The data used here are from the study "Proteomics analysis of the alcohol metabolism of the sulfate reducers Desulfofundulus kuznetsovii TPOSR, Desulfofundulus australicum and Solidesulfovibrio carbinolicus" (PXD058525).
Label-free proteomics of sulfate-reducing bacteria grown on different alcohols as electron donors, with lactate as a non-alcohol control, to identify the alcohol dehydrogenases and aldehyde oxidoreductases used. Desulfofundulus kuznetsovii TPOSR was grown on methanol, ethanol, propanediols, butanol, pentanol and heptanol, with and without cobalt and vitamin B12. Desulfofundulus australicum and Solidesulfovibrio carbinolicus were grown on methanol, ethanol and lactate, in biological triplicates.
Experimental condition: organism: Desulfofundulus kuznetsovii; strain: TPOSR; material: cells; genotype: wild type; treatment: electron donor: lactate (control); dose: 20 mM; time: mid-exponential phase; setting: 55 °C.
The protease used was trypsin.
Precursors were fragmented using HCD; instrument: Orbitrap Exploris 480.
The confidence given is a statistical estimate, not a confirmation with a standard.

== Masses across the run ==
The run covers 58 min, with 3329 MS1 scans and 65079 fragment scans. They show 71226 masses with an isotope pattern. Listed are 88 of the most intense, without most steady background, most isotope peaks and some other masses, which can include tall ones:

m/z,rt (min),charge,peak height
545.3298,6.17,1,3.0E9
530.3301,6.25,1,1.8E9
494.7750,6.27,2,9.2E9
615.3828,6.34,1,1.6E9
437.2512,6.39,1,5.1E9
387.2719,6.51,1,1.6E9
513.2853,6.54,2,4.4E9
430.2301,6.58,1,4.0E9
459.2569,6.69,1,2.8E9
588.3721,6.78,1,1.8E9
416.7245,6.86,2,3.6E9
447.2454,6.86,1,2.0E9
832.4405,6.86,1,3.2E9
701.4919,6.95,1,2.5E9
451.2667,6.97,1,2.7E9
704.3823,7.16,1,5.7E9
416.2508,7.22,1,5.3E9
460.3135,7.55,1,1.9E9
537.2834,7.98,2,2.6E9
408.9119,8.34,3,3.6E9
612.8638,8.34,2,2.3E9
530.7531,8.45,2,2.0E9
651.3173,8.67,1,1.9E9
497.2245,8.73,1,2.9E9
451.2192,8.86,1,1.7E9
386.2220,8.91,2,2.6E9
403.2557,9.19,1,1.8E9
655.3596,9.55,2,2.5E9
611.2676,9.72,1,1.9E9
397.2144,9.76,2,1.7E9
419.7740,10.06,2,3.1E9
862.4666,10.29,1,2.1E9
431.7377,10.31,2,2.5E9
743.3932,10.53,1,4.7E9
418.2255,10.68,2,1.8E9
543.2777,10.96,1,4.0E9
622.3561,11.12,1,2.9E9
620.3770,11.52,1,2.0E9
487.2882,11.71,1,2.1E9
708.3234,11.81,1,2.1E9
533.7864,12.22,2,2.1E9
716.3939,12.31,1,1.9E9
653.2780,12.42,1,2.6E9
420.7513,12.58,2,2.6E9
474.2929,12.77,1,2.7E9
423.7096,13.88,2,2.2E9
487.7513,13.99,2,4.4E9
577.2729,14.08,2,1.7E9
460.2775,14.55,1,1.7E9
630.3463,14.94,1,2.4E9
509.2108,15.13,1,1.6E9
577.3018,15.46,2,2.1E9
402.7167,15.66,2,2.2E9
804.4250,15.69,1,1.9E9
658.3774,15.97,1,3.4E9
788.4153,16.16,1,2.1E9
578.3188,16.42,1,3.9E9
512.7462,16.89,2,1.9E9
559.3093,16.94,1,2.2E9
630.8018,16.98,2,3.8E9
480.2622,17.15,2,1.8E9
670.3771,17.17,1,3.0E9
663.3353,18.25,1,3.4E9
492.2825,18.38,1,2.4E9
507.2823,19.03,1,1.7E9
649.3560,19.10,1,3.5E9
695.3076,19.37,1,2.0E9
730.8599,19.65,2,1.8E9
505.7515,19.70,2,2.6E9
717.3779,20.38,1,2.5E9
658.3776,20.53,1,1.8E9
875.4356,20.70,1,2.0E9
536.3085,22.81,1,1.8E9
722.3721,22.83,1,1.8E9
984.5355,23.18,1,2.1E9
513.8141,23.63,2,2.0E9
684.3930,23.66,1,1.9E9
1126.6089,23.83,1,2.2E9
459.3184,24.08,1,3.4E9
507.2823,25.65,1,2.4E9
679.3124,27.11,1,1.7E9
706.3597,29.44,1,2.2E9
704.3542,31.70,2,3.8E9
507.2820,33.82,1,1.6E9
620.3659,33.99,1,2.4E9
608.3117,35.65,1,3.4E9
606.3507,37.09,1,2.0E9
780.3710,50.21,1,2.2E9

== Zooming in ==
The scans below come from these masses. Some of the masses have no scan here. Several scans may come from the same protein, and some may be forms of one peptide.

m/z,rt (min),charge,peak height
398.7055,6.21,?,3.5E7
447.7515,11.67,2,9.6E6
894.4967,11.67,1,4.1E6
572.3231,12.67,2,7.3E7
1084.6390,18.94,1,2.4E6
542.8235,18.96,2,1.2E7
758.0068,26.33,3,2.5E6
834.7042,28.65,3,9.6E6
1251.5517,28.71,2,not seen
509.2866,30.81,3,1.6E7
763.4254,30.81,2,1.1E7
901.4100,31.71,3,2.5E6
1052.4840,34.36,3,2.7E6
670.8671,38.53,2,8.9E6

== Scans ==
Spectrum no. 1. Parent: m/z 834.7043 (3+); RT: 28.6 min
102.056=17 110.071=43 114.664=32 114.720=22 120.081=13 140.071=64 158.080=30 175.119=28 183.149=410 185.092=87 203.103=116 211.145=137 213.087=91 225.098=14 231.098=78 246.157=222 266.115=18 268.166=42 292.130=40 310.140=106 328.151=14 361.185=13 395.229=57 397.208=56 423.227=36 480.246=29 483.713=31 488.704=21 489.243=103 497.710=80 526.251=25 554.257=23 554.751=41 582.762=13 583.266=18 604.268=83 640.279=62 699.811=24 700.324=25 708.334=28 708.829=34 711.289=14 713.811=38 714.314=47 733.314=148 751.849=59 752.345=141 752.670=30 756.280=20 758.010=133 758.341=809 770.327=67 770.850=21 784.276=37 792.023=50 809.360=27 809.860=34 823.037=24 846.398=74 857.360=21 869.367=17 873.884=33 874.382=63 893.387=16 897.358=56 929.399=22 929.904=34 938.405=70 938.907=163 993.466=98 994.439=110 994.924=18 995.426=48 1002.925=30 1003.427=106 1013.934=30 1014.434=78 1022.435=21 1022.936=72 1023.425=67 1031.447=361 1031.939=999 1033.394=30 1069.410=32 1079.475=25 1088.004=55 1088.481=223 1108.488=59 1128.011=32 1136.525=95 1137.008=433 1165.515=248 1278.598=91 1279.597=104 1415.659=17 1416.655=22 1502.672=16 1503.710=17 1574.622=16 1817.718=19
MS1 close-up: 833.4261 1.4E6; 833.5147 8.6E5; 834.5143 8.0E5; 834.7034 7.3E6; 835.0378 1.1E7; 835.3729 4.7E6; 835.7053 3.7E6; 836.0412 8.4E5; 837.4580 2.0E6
Match: ETPIGEEEDSHLGDFIEDQDAR (prob. 99%)
Protein: RNA polymerase sigma factor SigA (sigA, A0A1M6A647, Desulfofundulus thermosubterraneus)
Ion assignments: 175.119 -> y_1 | 246.157 -> y_2 | 361.185 -> y_3 | 489.243 -> y_4 | 604.268 -> y_5 | 733.314 -> y_6 | 846.398 -> y_7 | 993.466 -> y_8 | 1108.488 -> y_9 | 554.751 -> y_9++ | 1165.515 -> y_10 | 583.266 -> y_10++ | 1278.598 -> y_11 | 1415.659 -> y_12 | 708.334 -> y_12++ | 751.849 -> y_13++ | 809.360 -> y_14++ | 873.884 -> y_15++ | 938.405 -> y_16++ | 1002.925 -> y_17++ | 758.010 -> y_20+++ | 231.098 -> b_2 | 328.151 -> b_3 | 929.399 -> y_16-H2O++ | 1022.435 -> y_18-H2O++ | 1079.475 -> y_19-NH3++ | 213.087 -> b_2-H2O | 310.140 -> b_3-H2O | 423.227 -> b_4-H2O | 480.246 -> b_5-H2O | 102.056 -> a_1 | 203.103 -> a_2 | 268.166 -> PIG internal | 397.208 -> PIGE internal | 526.251 -> PIGEE internal | 110.071 -> imm(H) | 120.081 -> imm(F) | 708.829 -> y_12++ isotope | 809.860 -> y_14++ isotope | 874.382 -> y_15++ isotope | 929.904 -> y_16-H2O++ isotope | 1279.597 -> y_11 isotope | 1416.655 -> y_12 isotope

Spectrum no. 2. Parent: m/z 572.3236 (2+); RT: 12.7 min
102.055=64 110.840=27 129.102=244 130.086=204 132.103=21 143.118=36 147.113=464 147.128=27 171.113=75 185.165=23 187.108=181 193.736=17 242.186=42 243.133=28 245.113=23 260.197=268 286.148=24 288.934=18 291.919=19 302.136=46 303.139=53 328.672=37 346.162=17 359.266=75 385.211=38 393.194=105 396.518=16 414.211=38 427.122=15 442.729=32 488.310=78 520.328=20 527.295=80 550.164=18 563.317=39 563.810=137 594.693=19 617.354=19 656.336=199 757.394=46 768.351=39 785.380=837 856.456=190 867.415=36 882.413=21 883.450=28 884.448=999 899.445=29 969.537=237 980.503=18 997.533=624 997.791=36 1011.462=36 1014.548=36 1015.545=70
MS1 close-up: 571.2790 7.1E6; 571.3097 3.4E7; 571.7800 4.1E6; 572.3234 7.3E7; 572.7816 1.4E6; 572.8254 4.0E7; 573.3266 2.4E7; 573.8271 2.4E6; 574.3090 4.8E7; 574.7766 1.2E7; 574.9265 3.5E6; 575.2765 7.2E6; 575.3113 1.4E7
Match: REQLEEVLK (prob. 99%)
Protein: RNA polymerase sigma factor SigA (sigA, A0A1M6A647, Desulfofundulus thermosubterraneus)
Ion assignments: 147.113 -> y_1 | 260.197 -> y_2 | 359.266 -> y_3 | 488.310 -> y_4 | 617.354 -> y_5 | 286.148 -> b_2 | 414.211 -> b_3 | 527.295 -> b_4 | 656.336 -> b_5 | 328.672 -> b_5++ | 785.380 -> b_6 | 393.194 -> b_6++ | 884.448 -> b_7 | 442.729 -> b_7++ | 997.533 -> b_8 | 129.102 -> y_1-H2O | 130.086 -> y_1-NH3 | 242.186 -> y_2-H2O | 768.351 -> b_6-NH3 | 867.415 -> b_7-NH3 | 980.503 -> b_8-NH3 | 856.456 -> a_7 | 969.537 -> a_8 | 563.317 -> precursor-H2O++ | 563.810 -> precursor-NH3++ | 243.133 -> LE internal | 102.055 -> imm(E)

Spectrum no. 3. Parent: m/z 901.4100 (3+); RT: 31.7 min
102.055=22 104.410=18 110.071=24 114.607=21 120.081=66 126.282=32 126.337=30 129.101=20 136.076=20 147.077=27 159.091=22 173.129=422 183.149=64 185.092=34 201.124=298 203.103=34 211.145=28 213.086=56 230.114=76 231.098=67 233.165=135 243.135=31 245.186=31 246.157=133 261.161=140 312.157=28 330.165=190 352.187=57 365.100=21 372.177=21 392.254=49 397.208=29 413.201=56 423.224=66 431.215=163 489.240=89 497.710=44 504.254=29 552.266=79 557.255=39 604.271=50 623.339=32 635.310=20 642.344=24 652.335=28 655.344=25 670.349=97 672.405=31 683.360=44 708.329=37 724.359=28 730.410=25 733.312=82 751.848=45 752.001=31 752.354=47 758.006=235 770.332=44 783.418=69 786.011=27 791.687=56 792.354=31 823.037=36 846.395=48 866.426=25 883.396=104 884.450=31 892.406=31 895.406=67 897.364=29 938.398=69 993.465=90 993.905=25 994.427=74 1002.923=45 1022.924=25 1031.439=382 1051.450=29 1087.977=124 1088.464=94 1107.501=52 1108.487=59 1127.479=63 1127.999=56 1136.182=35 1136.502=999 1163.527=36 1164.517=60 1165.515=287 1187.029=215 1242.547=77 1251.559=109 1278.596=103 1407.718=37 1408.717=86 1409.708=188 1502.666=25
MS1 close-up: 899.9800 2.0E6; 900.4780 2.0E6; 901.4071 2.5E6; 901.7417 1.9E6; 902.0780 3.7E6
Relative to scan 1, the neutral mass is about 200.12 Da heavier. The peaks in common include scan 1's y_8, y_9, y_10, y_11, y_12++, y_13++, y_16++ and y_17++. Shifted by that mass: that scan's b_2 to 431.215 (b_4 here).
Match: SLETPIGEEEDSHLGDFIEDQDAR (prob. 99%)
Protein: RNA polymerase sigma factor SigA (sigA, A0A1M6A647, Desulfofundulus thermosubterraneus)
Ion assignments: 246.157 -> y_2 | 489.240 -> y_4 | 604.271 -> y_5 | 733.312 -> y_6 | 846.395 -> y_7 | 993.465 -> y_8 | 1108.487 -> y_9 | 1165.515 -> y_10 | 1278.596 -> y_11 | 708.329 -> y_12++ | 1502.666 -> y_13 | 751.848 -> y_13++ | 938.398 -> y_16++ | 1002.923 -> y_17++ | 1031.439 -> y_18++ | 1087.977 -> y_19++ | 1136.502 -> y_20++ | 1187.029 -> y_21++ | 791.687 -> y_21+++ | 1251.559 -> y_22++ | 201.124 -> b_2 | 330.165 -> b_3 | 431.215 -> b_4 | 1107.501 -> b_20++ | 993.905 -> y_17-H2O++ | 994.427 -> y_17-NH3++ | 1022.924 -> y_18-NH3++ | 1127.999 -> y_20-NH3++ | 1242.547 -> y_22-H2O++ | 312.157 -> b_3-H2O | 413.201 -> b_4-H2O | 623.339 -> b_6-H2O | 173.129 -> a_2 | 895.406 -> precursor-H2O+++ | 183.149 -> PI-CO internal | 203.103 -> ET-CO internal | 211.145 -> PI internal | 213.086 -> ET-H2O internal | 231.098 -> ET internal | 233.165 -> FI-CO internal | 243.135 -> LE internal | 261.161 -> FI internal | 397.208 -> PIGE internal | 102.055 -> imm(E) | 110.071 -> imm(H) | 120.081 -> imm(F) | 752.354 -> y_13++ isotope

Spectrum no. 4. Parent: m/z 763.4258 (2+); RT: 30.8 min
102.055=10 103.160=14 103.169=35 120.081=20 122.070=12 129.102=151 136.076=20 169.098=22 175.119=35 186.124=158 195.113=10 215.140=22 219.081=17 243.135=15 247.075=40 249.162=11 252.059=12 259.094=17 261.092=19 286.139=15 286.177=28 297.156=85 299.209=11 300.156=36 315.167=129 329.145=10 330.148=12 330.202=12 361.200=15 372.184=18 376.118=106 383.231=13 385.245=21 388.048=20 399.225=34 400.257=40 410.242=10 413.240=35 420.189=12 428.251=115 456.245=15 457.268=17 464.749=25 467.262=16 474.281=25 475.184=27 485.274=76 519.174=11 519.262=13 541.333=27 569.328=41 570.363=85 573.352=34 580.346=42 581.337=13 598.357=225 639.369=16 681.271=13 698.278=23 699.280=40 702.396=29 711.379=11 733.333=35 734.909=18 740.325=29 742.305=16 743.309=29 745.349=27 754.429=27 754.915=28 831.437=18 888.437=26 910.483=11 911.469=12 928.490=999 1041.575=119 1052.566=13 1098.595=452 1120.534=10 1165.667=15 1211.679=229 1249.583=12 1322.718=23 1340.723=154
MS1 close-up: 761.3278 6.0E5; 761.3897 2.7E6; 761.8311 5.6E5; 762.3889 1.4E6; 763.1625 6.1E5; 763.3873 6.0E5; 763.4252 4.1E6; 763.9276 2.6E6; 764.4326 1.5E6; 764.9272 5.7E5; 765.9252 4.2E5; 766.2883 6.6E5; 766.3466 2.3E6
Match: GKELGLPEEVLWR (prob. 99%)
Protein: GMP synthase [glutamine-hydrolyzing] (guaA, A0A1M6IVY8, Desulfofundulus thermosubterraneus)
Ion assignments: 175.119 -> y_1 | 361.200 -> y_2 | 474.281 -> y_3 | 573.352 -> y_4 | 702.396 -> y_5 | 831.437 -> y_6 | 928.490 -> y_7 | 464.749 -> y_7++ | 1041.575 -> y_8 | 1098.595 -> y_9 | 1211.679 -> y_10 | 1340.723 -> y_11 | 734.909 -> y_12++ | 186.124 -> b_2 | 315.167 -> b_3 | 428.251 -> b_4 | 485.274 -> b_5 | 598.357 -> b_6 | 1052.566 -> b_10 | 910.483 -> y_7-H2O | 911.469 -> y_7-NH3 | 1322.718 -> y_11-H2O | 169.098 -> b_2-NH3 | 297.156 -> b_3-H2O | 410.242 -> b_4-H2O | 467.262 -> b_5-H2O | 580.346 -> b_6-H2O | 581.337 -> b_6-NH3 | 400.257 -> a_4 | 570.363 -> a_6 | 754.915 -> precursor-NH3++ | 215.140 -> EL-CO internal | 243.135 -> EL internal | 259.094 -> EE internal | 300.156 -> ELG internal | 413.240 -> ELGL internal | 102.055 -> imm(E)

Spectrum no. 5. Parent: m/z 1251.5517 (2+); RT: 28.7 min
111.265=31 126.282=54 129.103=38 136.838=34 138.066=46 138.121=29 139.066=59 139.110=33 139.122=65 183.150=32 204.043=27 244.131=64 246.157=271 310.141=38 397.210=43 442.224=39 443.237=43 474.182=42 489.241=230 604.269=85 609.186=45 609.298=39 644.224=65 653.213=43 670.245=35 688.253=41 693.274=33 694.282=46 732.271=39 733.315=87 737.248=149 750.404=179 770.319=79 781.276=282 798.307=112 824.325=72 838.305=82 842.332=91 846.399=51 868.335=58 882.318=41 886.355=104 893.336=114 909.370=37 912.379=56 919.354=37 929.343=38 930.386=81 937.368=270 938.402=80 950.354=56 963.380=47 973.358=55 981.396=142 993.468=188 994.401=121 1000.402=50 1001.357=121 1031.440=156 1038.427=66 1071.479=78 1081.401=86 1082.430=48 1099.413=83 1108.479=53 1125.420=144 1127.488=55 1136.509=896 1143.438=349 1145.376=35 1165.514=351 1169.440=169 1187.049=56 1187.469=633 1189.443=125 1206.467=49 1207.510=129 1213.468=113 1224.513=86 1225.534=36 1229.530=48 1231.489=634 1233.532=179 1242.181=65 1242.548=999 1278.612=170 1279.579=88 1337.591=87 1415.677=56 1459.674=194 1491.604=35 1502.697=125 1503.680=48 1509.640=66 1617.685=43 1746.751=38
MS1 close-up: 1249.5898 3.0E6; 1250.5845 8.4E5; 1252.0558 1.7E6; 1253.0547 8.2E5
Same neutral mass as scan 1, in a different charge state and at about the same time. Recurring here: that scan's y_6, y_7, y_8, y_9, y_10, y_11, y_12 and y_16++.
Match: ETPIGEEEDSHLGDFIEDQDAR (prob. 99%)
Protein: RNA polymerase sigma factor SigA (sigA, A0A1M6A647, Desulfofundulus thermosubterraneus)
Ion assignments: 246.157 -> y_2 | 489.241 -> y_4 | 604.269 -> y_5 | 733.315 -> y_6 | 846.399 -> y_7 | 993.468 -> y_8 | 1108.479 -> y_9 | 1165.514 -> y_10 | 1278.612 -> y_11 | 1415.677 -> y_12 | 1502.697 -> y_13 | 1617.685 -> y_14 | 1746.751 -> y_15 | 938.402 -> y_16++ | 1031.440 -> y_18++ | 1136.509 -> y_20++ | 1187.049 -> y_21++ | 1000.402 -> b_9 | 1224.513 -> b_11 | 1337.591 -> b_12 | 1509.640 -> b_14 | 1071.479 -> b_19++ | 994.401 -> y_17-NH3++ | 1127.488 -> y_20-H2O++ | 310.141 -> b_3-H2O | 609.298 -> b_6-H2O | 1491.604 -> b_14-H2O | 1242.548 -> precursor-H2O++ | 397.210 -> PIGE internal

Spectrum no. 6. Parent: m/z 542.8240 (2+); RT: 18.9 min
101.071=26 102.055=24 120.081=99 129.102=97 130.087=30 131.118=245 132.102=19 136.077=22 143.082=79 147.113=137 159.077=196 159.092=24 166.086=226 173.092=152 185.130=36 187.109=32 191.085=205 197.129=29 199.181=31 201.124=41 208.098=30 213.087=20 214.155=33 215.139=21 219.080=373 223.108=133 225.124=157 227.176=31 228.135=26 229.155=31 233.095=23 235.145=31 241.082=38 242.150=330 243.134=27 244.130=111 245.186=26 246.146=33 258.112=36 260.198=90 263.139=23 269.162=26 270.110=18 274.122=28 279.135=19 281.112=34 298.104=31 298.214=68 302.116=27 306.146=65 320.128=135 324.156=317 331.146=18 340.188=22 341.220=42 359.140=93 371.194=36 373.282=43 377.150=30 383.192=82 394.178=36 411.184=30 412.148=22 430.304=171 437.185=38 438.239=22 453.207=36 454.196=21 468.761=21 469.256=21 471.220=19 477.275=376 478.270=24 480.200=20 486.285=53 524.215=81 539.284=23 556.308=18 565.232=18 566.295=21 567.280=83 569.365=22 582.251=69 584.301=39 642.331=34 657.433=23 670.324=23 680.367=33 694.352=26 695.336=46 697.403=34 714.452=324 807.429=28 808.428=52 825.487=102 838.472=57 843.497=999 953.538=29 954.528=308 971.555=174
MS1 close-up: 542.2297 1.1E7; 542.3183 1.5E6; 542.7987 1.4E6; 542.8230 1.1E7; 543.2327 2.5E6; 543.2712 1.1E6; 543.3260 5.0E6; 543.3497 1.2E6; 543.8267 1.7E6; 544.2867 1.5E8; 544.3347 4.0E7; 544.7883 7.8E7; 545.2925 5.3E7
Match: IQEGNLGLIK (prob. 99%)
Protein: RNA polymerase sigma factor SigA (sigA, A0A1M6A647, Desulfofundulus thermosubterraneus)
Ion assignments: 147.113 -> y_1 | 260.198 -> y_2 | 373.282 -> y_3 | 430.304 -> y_4 | 657.433 -> y_6 | 714.452 -> y_7 | 843.497 -> y_8 | 971.555 -> y_9 | 486.285 -> y_9++ | 242.150 -> b_2 | 371.194 -> b_3 | 129.102 -> y_1-H2O | 130.087 -> y_1-NH3 | 825.487 -> y_8-H2O | 953.538 -> y_9-H2O | 954.528 -> y_9-NH3 | 477.275 -> y_9-H2O++ | 225.124 -> b_2-NH3 | 411.184 -> b_4-NH3 | 694.352 -> b_7-H2O | 695.336 -> b_7-NH3 | 808.428 -> b_8-NH3 | 214.155 -> a_2 | 199.181 -> LI-CO internal | 227.176 -> LI internal | 228.135 -> NL internal | 101.071 -> imm(Q) | 102.055 -> imm(E)

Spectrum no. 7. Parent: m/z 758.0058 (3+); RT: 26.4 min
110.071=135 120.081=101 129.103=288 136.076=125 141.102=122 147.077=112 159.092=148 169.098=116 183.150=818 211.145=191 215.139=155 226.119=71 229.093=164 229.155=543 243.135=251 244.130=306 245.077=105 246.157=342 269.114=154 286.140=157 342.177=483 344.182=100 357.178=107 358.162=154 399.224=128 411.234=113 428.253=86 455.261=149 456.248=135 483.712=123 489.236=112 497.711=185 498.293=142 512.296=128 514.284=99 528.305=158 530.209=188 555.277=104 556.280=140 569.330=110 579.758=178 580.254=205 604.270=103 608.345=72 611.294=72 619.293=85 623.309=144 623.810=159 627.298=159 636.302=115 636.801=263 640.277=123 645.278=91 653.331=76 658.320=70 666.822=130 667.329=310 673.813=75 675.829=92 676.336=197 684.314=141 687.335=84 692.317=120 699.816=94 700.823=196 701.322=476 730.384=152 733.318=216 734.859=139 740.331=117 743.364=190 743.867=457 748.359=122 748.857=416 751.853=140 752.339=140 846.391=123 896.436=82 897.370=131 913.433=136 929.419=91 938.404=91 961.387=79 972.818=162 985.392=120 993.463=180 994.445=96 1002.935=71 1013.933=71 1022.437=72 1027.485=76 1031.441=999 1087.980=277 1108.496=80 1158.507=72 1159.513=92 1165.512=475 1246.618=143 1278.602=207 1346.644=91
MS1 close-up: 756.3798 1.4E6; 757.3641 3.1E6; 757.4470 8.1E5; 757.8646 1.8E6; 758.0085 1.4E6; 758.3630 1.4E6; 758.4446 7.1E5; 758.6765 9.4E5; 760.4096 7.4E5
Relative to scan 5, this peptide measures about 230.09 Da lighter. Shared peaks include that scan's y_6, y_7, y_8, y_9, y_10, y_11, y_16++ and y_18++.
Match: PIGEEEDSHLGDFIEDQDAR (prob. 99%)
Protein: RNA polymerase sigma factor SigA (sigA, A0A1M6A647, Desulfofundulus thermosubterraneus)
Ion assignments: 246.157 -> y_2 | 489.236 -> y_4 | 604.270 -> y_5 | 733.318 -> y_6 | 846.391 -> y_7 | 993.463 -> y_8 | 1108.496 -> y_9 | 1165.512 -> y_10 | 1278.602 -> y_11 | 751.853 -> y_13++ | 938.404 -> y_16++ | 1002.935 -> y_17++ | 1031.441 -> y_18++ | 1087.980 -> y_19++ | 211.145 -> b_2 | 497.711 -> b_9++ | 640.277 -> b_12++ | 1013.933 -> b_18++ | 699.816 -> y_12-NH3++ | 1022.437 -> y_18-H2O++ | 183.150 -> a_2 | 752.339 -> precursor-NH3+++ | 286.140 -> LGD internal | 358.162 -> IED internal | 110.071 -> imm(H) | 120.081 -> imm(F)

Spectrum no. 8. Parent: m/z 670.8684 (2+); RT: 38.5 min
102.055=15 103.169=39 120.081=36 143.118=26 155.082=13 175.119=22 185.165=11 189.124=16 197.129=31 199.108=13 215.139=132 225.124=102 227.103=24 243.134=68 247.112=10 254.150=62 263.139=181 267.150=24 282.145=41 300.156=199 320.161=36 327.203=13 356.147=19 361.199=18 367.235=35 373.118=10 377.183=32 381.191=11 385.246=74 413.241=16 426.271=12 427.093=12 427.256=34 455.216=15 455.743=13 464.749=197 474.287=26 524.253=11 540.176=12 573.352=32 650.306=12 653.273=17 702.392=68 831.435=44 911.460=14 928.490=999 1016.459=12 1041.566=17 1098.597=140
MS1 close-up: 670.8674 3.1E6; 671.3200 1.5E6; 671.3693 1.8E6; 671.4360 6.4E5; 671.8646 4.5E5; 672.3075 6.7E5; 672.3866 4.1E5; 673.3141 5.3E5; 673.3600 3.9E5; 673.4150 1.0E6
Compared with scan 4, this peptide measures about 185.11 Da lighter. The peaks in common include that scan's y_3, y_4, y_5, y_6, y_7, y_7++, y_8 and y_9. Shifted by that mass: scan 4's b_4 to 243.134 (b_2 here), b_5 to 300.156 (b_3 here), b_6 to 413.241 (b_4 here).
Match: ELGLPEEVLWR (prob. 99%)
Protein: GMP synthase [glutamine-hydrolyzing] (guaA, A0A1M6IVY8, Desulfofundulus thermosubterraneus)
Ion assignments: 175.119 -> y_1 | 361.199 -> y_2 | 474.287 -> y_3 | 573.352 -> y_4 | 702.392 -> y_5 | 831.435 -> y_6 | 928.490 -> y_7 | 464.749 -> y_7++ | 1041.566 -> y_8 | 1098.597 -> y_9 | 243.134 -> b_2 | 300.156 -> b_3 | 413.241 -> b_4 | 911.460 -> y_7-NH3 | 455.743 -> y_7-H2O++ | 225.124 -> b_2-H2O | 282.145 -> b_3-H2O | 102.055 -> a_1 | 215.139 -> a_2 | 385.246 -> a_4 | 199.108 -> PE-CO internal | 227.103 -> PE internal | 356.147 -> PEE internal | 455.216 -> PEEV internal

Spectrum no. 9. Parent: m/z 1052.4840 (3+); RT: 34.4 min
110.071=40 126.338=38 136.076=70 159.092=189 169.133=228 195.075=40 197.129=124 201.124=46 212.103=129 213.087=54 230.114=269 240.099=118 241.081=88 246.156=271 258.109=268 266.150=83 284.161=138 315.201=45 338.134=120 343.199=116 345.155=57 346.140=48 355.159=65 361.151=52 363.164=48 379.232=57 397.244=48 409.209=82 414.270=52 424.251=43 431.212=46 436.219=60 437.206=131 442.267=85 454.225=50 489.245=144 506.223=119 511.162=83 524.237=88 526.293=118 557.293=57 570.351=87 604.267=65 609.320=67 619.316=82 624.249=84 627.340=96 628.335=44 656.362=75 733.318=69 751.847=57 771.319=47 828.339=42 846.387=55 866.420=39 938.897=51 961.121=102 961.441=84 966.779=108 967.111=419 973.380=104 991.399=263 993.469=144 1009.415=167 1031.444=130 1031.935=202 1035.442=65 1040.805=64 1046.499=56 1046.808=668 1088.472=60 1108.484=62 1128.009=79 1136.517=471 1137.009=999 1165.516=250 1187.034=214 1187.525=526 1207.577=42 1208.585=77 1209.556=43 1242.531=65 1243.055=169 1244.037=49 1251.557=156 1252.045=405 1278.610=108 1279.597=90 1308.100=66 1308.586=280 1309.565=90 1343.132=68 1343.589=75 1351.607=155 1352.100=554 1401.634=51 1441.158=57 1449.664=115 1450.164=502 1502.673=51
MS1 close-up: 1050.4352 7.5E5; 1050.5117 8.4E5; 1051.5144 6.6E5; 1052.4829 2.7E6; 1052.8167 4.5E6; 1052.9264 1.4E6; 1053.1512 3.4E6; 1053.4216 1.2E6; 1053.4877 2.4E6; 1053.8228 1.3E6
Compared with scan 3, this peptide measures about 453.22 Da heavier. Shared peaks include that scan's y_10, y_11, y_13, y_13++, y_18++, y_20++, y_21++ and y_22++.
Match: QEPVSLETPIGEEEDSHLGDFIEDQDAR (prob. 99%)
Protein: RNA polymerase sigma factor SigA (sigA, A0A1M6A647, Desulfofundulus thermosubterraneus)
Ion assignments: 246.156 -> y_2 | 489.245 -> y_4 | 604.267 -> y_5 | 733.318 -> y_6 | 846.387 -> y_7 | 993.469 -> y_8 | 1108.484 -> y_9 | 1165.516 -> y_10 | 1278.610 -> y_11 | 1502.673 -> y_13 | 751.847 -> y_13++ | 1031.444 -> y_18++ | 1136.517 -> y_20++ | 1187.034 -> y_21++ | 1251.557 -> y_22++ | 1308.100 -> y_23++ | 1351.607 -> y_24++ | 1449.664 -> y_26++ | 966.779 -> y_26+++ | 258.109 -> b_2 | 355.159 -> b_3 | 454.225 -> b_4 | 1128.009 -> y_20-NH3++ | 1242.531 -> y_22-H2O++ | 1243.055 -> y_22-NH3++ | 1441.158 -> y_26-NH3++ | 240.099 -> b_2-H2O | 241.081 -> b_2-NH3 | 338.134 -> b_3-NH3 | 436.219 -> b_4-H2O | 437.206 -> b_4-NH3 | 524.237 -> b_5-NH3 | 866.420 -> b_8-H2O | 230.114 -> a_2 | 1046.808 -> precursor-NH3+++ | 266.150 -> PVS-H2O internal | 284.161 -> PVS internal | 397.244 -> PVSL internal | 431.212 -> SLET internal | 526.293 -> PVSLE internal | 627.340 -> PVSLET internal | 110.071 -> imm(H) | 1187.525 -> y_21++ isotope

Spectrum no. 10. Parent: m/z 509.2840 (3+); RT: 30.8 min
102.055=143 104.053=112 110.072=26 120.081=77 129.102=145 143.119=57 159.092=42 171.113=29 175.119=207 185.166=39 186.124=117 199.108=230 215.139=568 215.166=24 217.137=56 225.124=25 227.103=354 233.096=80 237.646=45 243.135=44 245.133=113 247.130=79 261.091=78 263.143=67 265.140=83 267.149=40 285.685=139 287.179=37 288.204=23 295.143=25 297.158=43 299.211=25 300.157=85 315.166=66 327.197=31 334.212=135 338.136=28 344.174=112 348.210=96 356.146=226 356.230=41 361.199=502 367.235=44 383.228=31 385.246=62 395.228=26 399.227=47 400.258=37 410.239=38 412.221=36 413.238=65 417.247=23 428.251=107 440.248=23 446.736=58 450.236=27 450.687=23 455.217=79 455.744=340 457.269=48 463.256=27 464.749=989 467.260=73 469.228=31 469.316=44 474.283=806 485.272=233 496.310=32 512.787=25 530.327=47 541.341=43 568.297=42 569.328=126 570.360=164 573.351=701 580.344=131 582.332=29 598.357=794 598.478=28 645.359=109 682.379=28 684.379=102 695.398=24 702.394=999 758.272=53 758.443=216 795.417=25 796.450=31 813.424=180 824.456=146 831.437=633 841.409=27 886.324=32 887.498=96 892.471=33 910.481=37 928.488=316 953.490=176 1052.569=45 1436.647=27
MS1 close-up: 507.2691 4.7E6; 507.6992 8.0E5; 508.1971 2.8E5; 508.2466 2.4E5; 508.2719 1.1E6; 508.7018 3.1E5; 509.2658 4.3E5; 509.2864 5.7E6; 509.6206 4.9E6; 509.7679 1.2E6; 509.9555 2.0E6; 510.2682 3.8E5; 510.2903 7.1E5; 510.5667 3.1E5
Same neutral mass as scan 4, in a different charge state and at about the same time. Recurring here: scan 4's y_1, y_2, y_3, y_4, y_5, y_6, y_7 and y_7++.
Match: GKELGLPEEVLWR (prob. 99%)
Protein: GMP synthase [glutamine-hydrolyzing] (guaA, A0A1M6IVY8, Desulfofundulus thermosubterraneus)
Ion assignments: 175.119 -> y_1 | 361.199 -> y_2 | 474.283 -> y_3 | 237.646 -> y_3++ | 573.351 -> y_4 | 287.179 -> y_4++ | 702.394 -> y_5 | 831.437 -> y_6 | 928.488 -> y_7 | 464.749 -> y_7++ | 186.124 -> b_2 | 315.166 -> b_3 | 428.251 -> b_4 | 485.272 -> b_5 | 598.357 -> b_6 | 348.210 -> b_7++ | 824.456 -> b_8 | 953.490 -> b_9 | 1052.569 -> b_10 | 344.174 -> y_2-NH3 | 684.379 -> y_5-H2O | 813.424 -> y_6-H2O | 910.481 -> y_7-H2O | 455.744 -> y_7-H2O++ | 297.158 -> b_3-H2O | 410.239 -> b_4-H2O | 467.260 -> b_5-H2O | 580.344 -> b_6-H2O | 400.258 -> a_4 | 570.360 -> a_6 | 143.119 -> LG-CO internal | 171.113 -> LG internal | 199.108 -> PE-CO internal | 215.139 -> EL-CO internal | 225.124 -> EL-H2O internal | 227.103 -> PE internal | 243.135 -> EL internal | 300.157 -> ELG internal | 338.136 -> PEE-H2O internal | 356.146 -> PEE internal | 413.238 -> ELGL internal | 455.217 -> PEEV internal | 469.228 -> LPEE internal | 568.297 -> PEEVL internal | 102.055 -> imm(E) | 159.092 -> imm(W)

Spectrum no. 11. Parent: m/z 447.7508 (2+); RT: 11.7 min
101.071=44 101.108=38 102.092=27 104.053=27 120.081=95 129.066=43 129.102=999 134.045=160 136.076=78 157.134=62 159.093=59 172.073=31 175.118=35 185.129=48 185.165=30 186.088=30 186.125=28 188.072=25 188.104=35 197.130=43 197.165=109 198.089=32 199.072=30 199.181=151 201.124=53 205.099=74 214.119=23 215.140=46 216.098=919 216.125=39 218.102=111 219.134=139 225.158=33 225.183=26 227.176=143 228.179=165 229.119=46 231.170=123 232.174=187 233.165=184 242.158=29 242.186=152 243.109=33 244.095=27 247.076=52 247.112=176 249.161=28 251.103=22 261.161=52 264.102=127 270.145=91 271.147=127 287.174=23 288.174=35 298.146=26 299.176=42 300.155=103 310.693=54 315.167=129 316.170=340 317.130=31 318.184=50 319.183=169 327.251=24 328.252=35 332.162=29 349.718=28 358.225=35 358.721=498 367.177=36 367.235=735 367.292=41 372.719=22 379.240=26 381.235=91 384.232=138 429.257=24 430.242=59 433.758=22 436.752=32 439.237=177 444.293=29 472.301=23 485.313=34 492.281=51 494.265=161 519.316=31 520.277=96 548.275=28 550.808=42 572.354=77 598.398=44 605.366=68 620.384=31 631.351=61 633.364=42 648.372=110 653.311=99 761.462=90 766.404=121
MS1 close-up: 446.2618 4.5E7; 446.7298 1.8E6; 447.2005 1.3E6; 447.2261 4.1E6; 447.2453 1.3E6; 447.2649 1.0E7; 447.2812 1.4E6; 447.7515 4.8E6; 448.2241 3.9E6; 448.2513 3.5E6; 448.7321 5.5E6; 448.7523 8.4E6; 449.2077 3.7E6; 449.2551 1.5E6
Match: KLKDYLD (prob. 90%)
Protein: RNA polymerase sigma factor SigA (sigA, A0A1M6A647, Desulfofundulus thermosubterraneus)
Ion assignments: 134.045 -> y_1 | 653.311 -> y_5 | 766.404 -> y_6 | 242.186 -> b_2 | 485.313 -> b_4 | 648.372 -> b_5 | 761.462 -> b_6 | 381.235 -> b_6++ | 229.119 -> y_2-H2O | 225.158 -> b_2-NH3 | 631.351 -> b_5-NH3 | 316.170 -> b_5-NH3++ | 372.719 -> b_6-NH3++ | 101.108 -> a_1 | 620.384 -> a_5 | 439.237 -> precursor-NH3++ | 136.076 -> imm(Y)

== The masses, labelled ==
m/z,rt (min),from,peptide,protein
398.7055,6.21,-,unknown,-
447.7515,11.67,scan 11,KLKDYLD,sigA
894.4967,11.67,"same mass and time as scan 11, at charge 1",KLKDYLD,sigA
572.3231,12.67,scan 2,REQLEEVLK,sigA
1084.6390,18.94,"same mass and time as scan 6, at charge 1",IQEGNLGLIK,sigA
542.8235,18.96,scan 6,IQEGNLGLIK,sigA
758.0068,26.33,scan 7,PIGEEEDSHLGDFIEDQDAR,sigA
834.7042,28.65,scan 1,ETPIGEEEDSHLGDFIEDQDAR,sigA
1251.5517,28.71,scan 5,ETPIGEEEDSHLGDFIEDQDAR,sigA
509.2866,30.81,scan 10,GKELGLPEEVLWR,guaA
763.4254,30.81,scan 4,GKELGLPEEVLWR,guaA
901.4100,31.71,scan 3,SLETPIGEEEDSHLGDFIEDQDAR,sigA
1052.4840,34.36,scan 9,QEPVSLETPIGEEEDSHLGDFIEDQDAR,sigA
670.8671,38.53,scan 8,ELGLPEEVLWR,guaA

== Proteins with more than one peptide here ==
- Scans 1, 2, 3, 5, 6, 7, 9 and 11: 7 peptides of RNA polymerase sigma factor SigA (sigA, A0A1M6A647, Desulfofundulus thermosubterraneus). These scans cover residues 156-165, 253-280, 292-300 and 357-363 of its 363 residues.
- Scans 4, 8 and 10: 2 peptides of GMP synthase [glutamine-hydrolyzing] (guaA, A0A1M6IVY8, Desulfofundulus thermosubterraneus). These scans cover residues 377-389 of its 514 residues.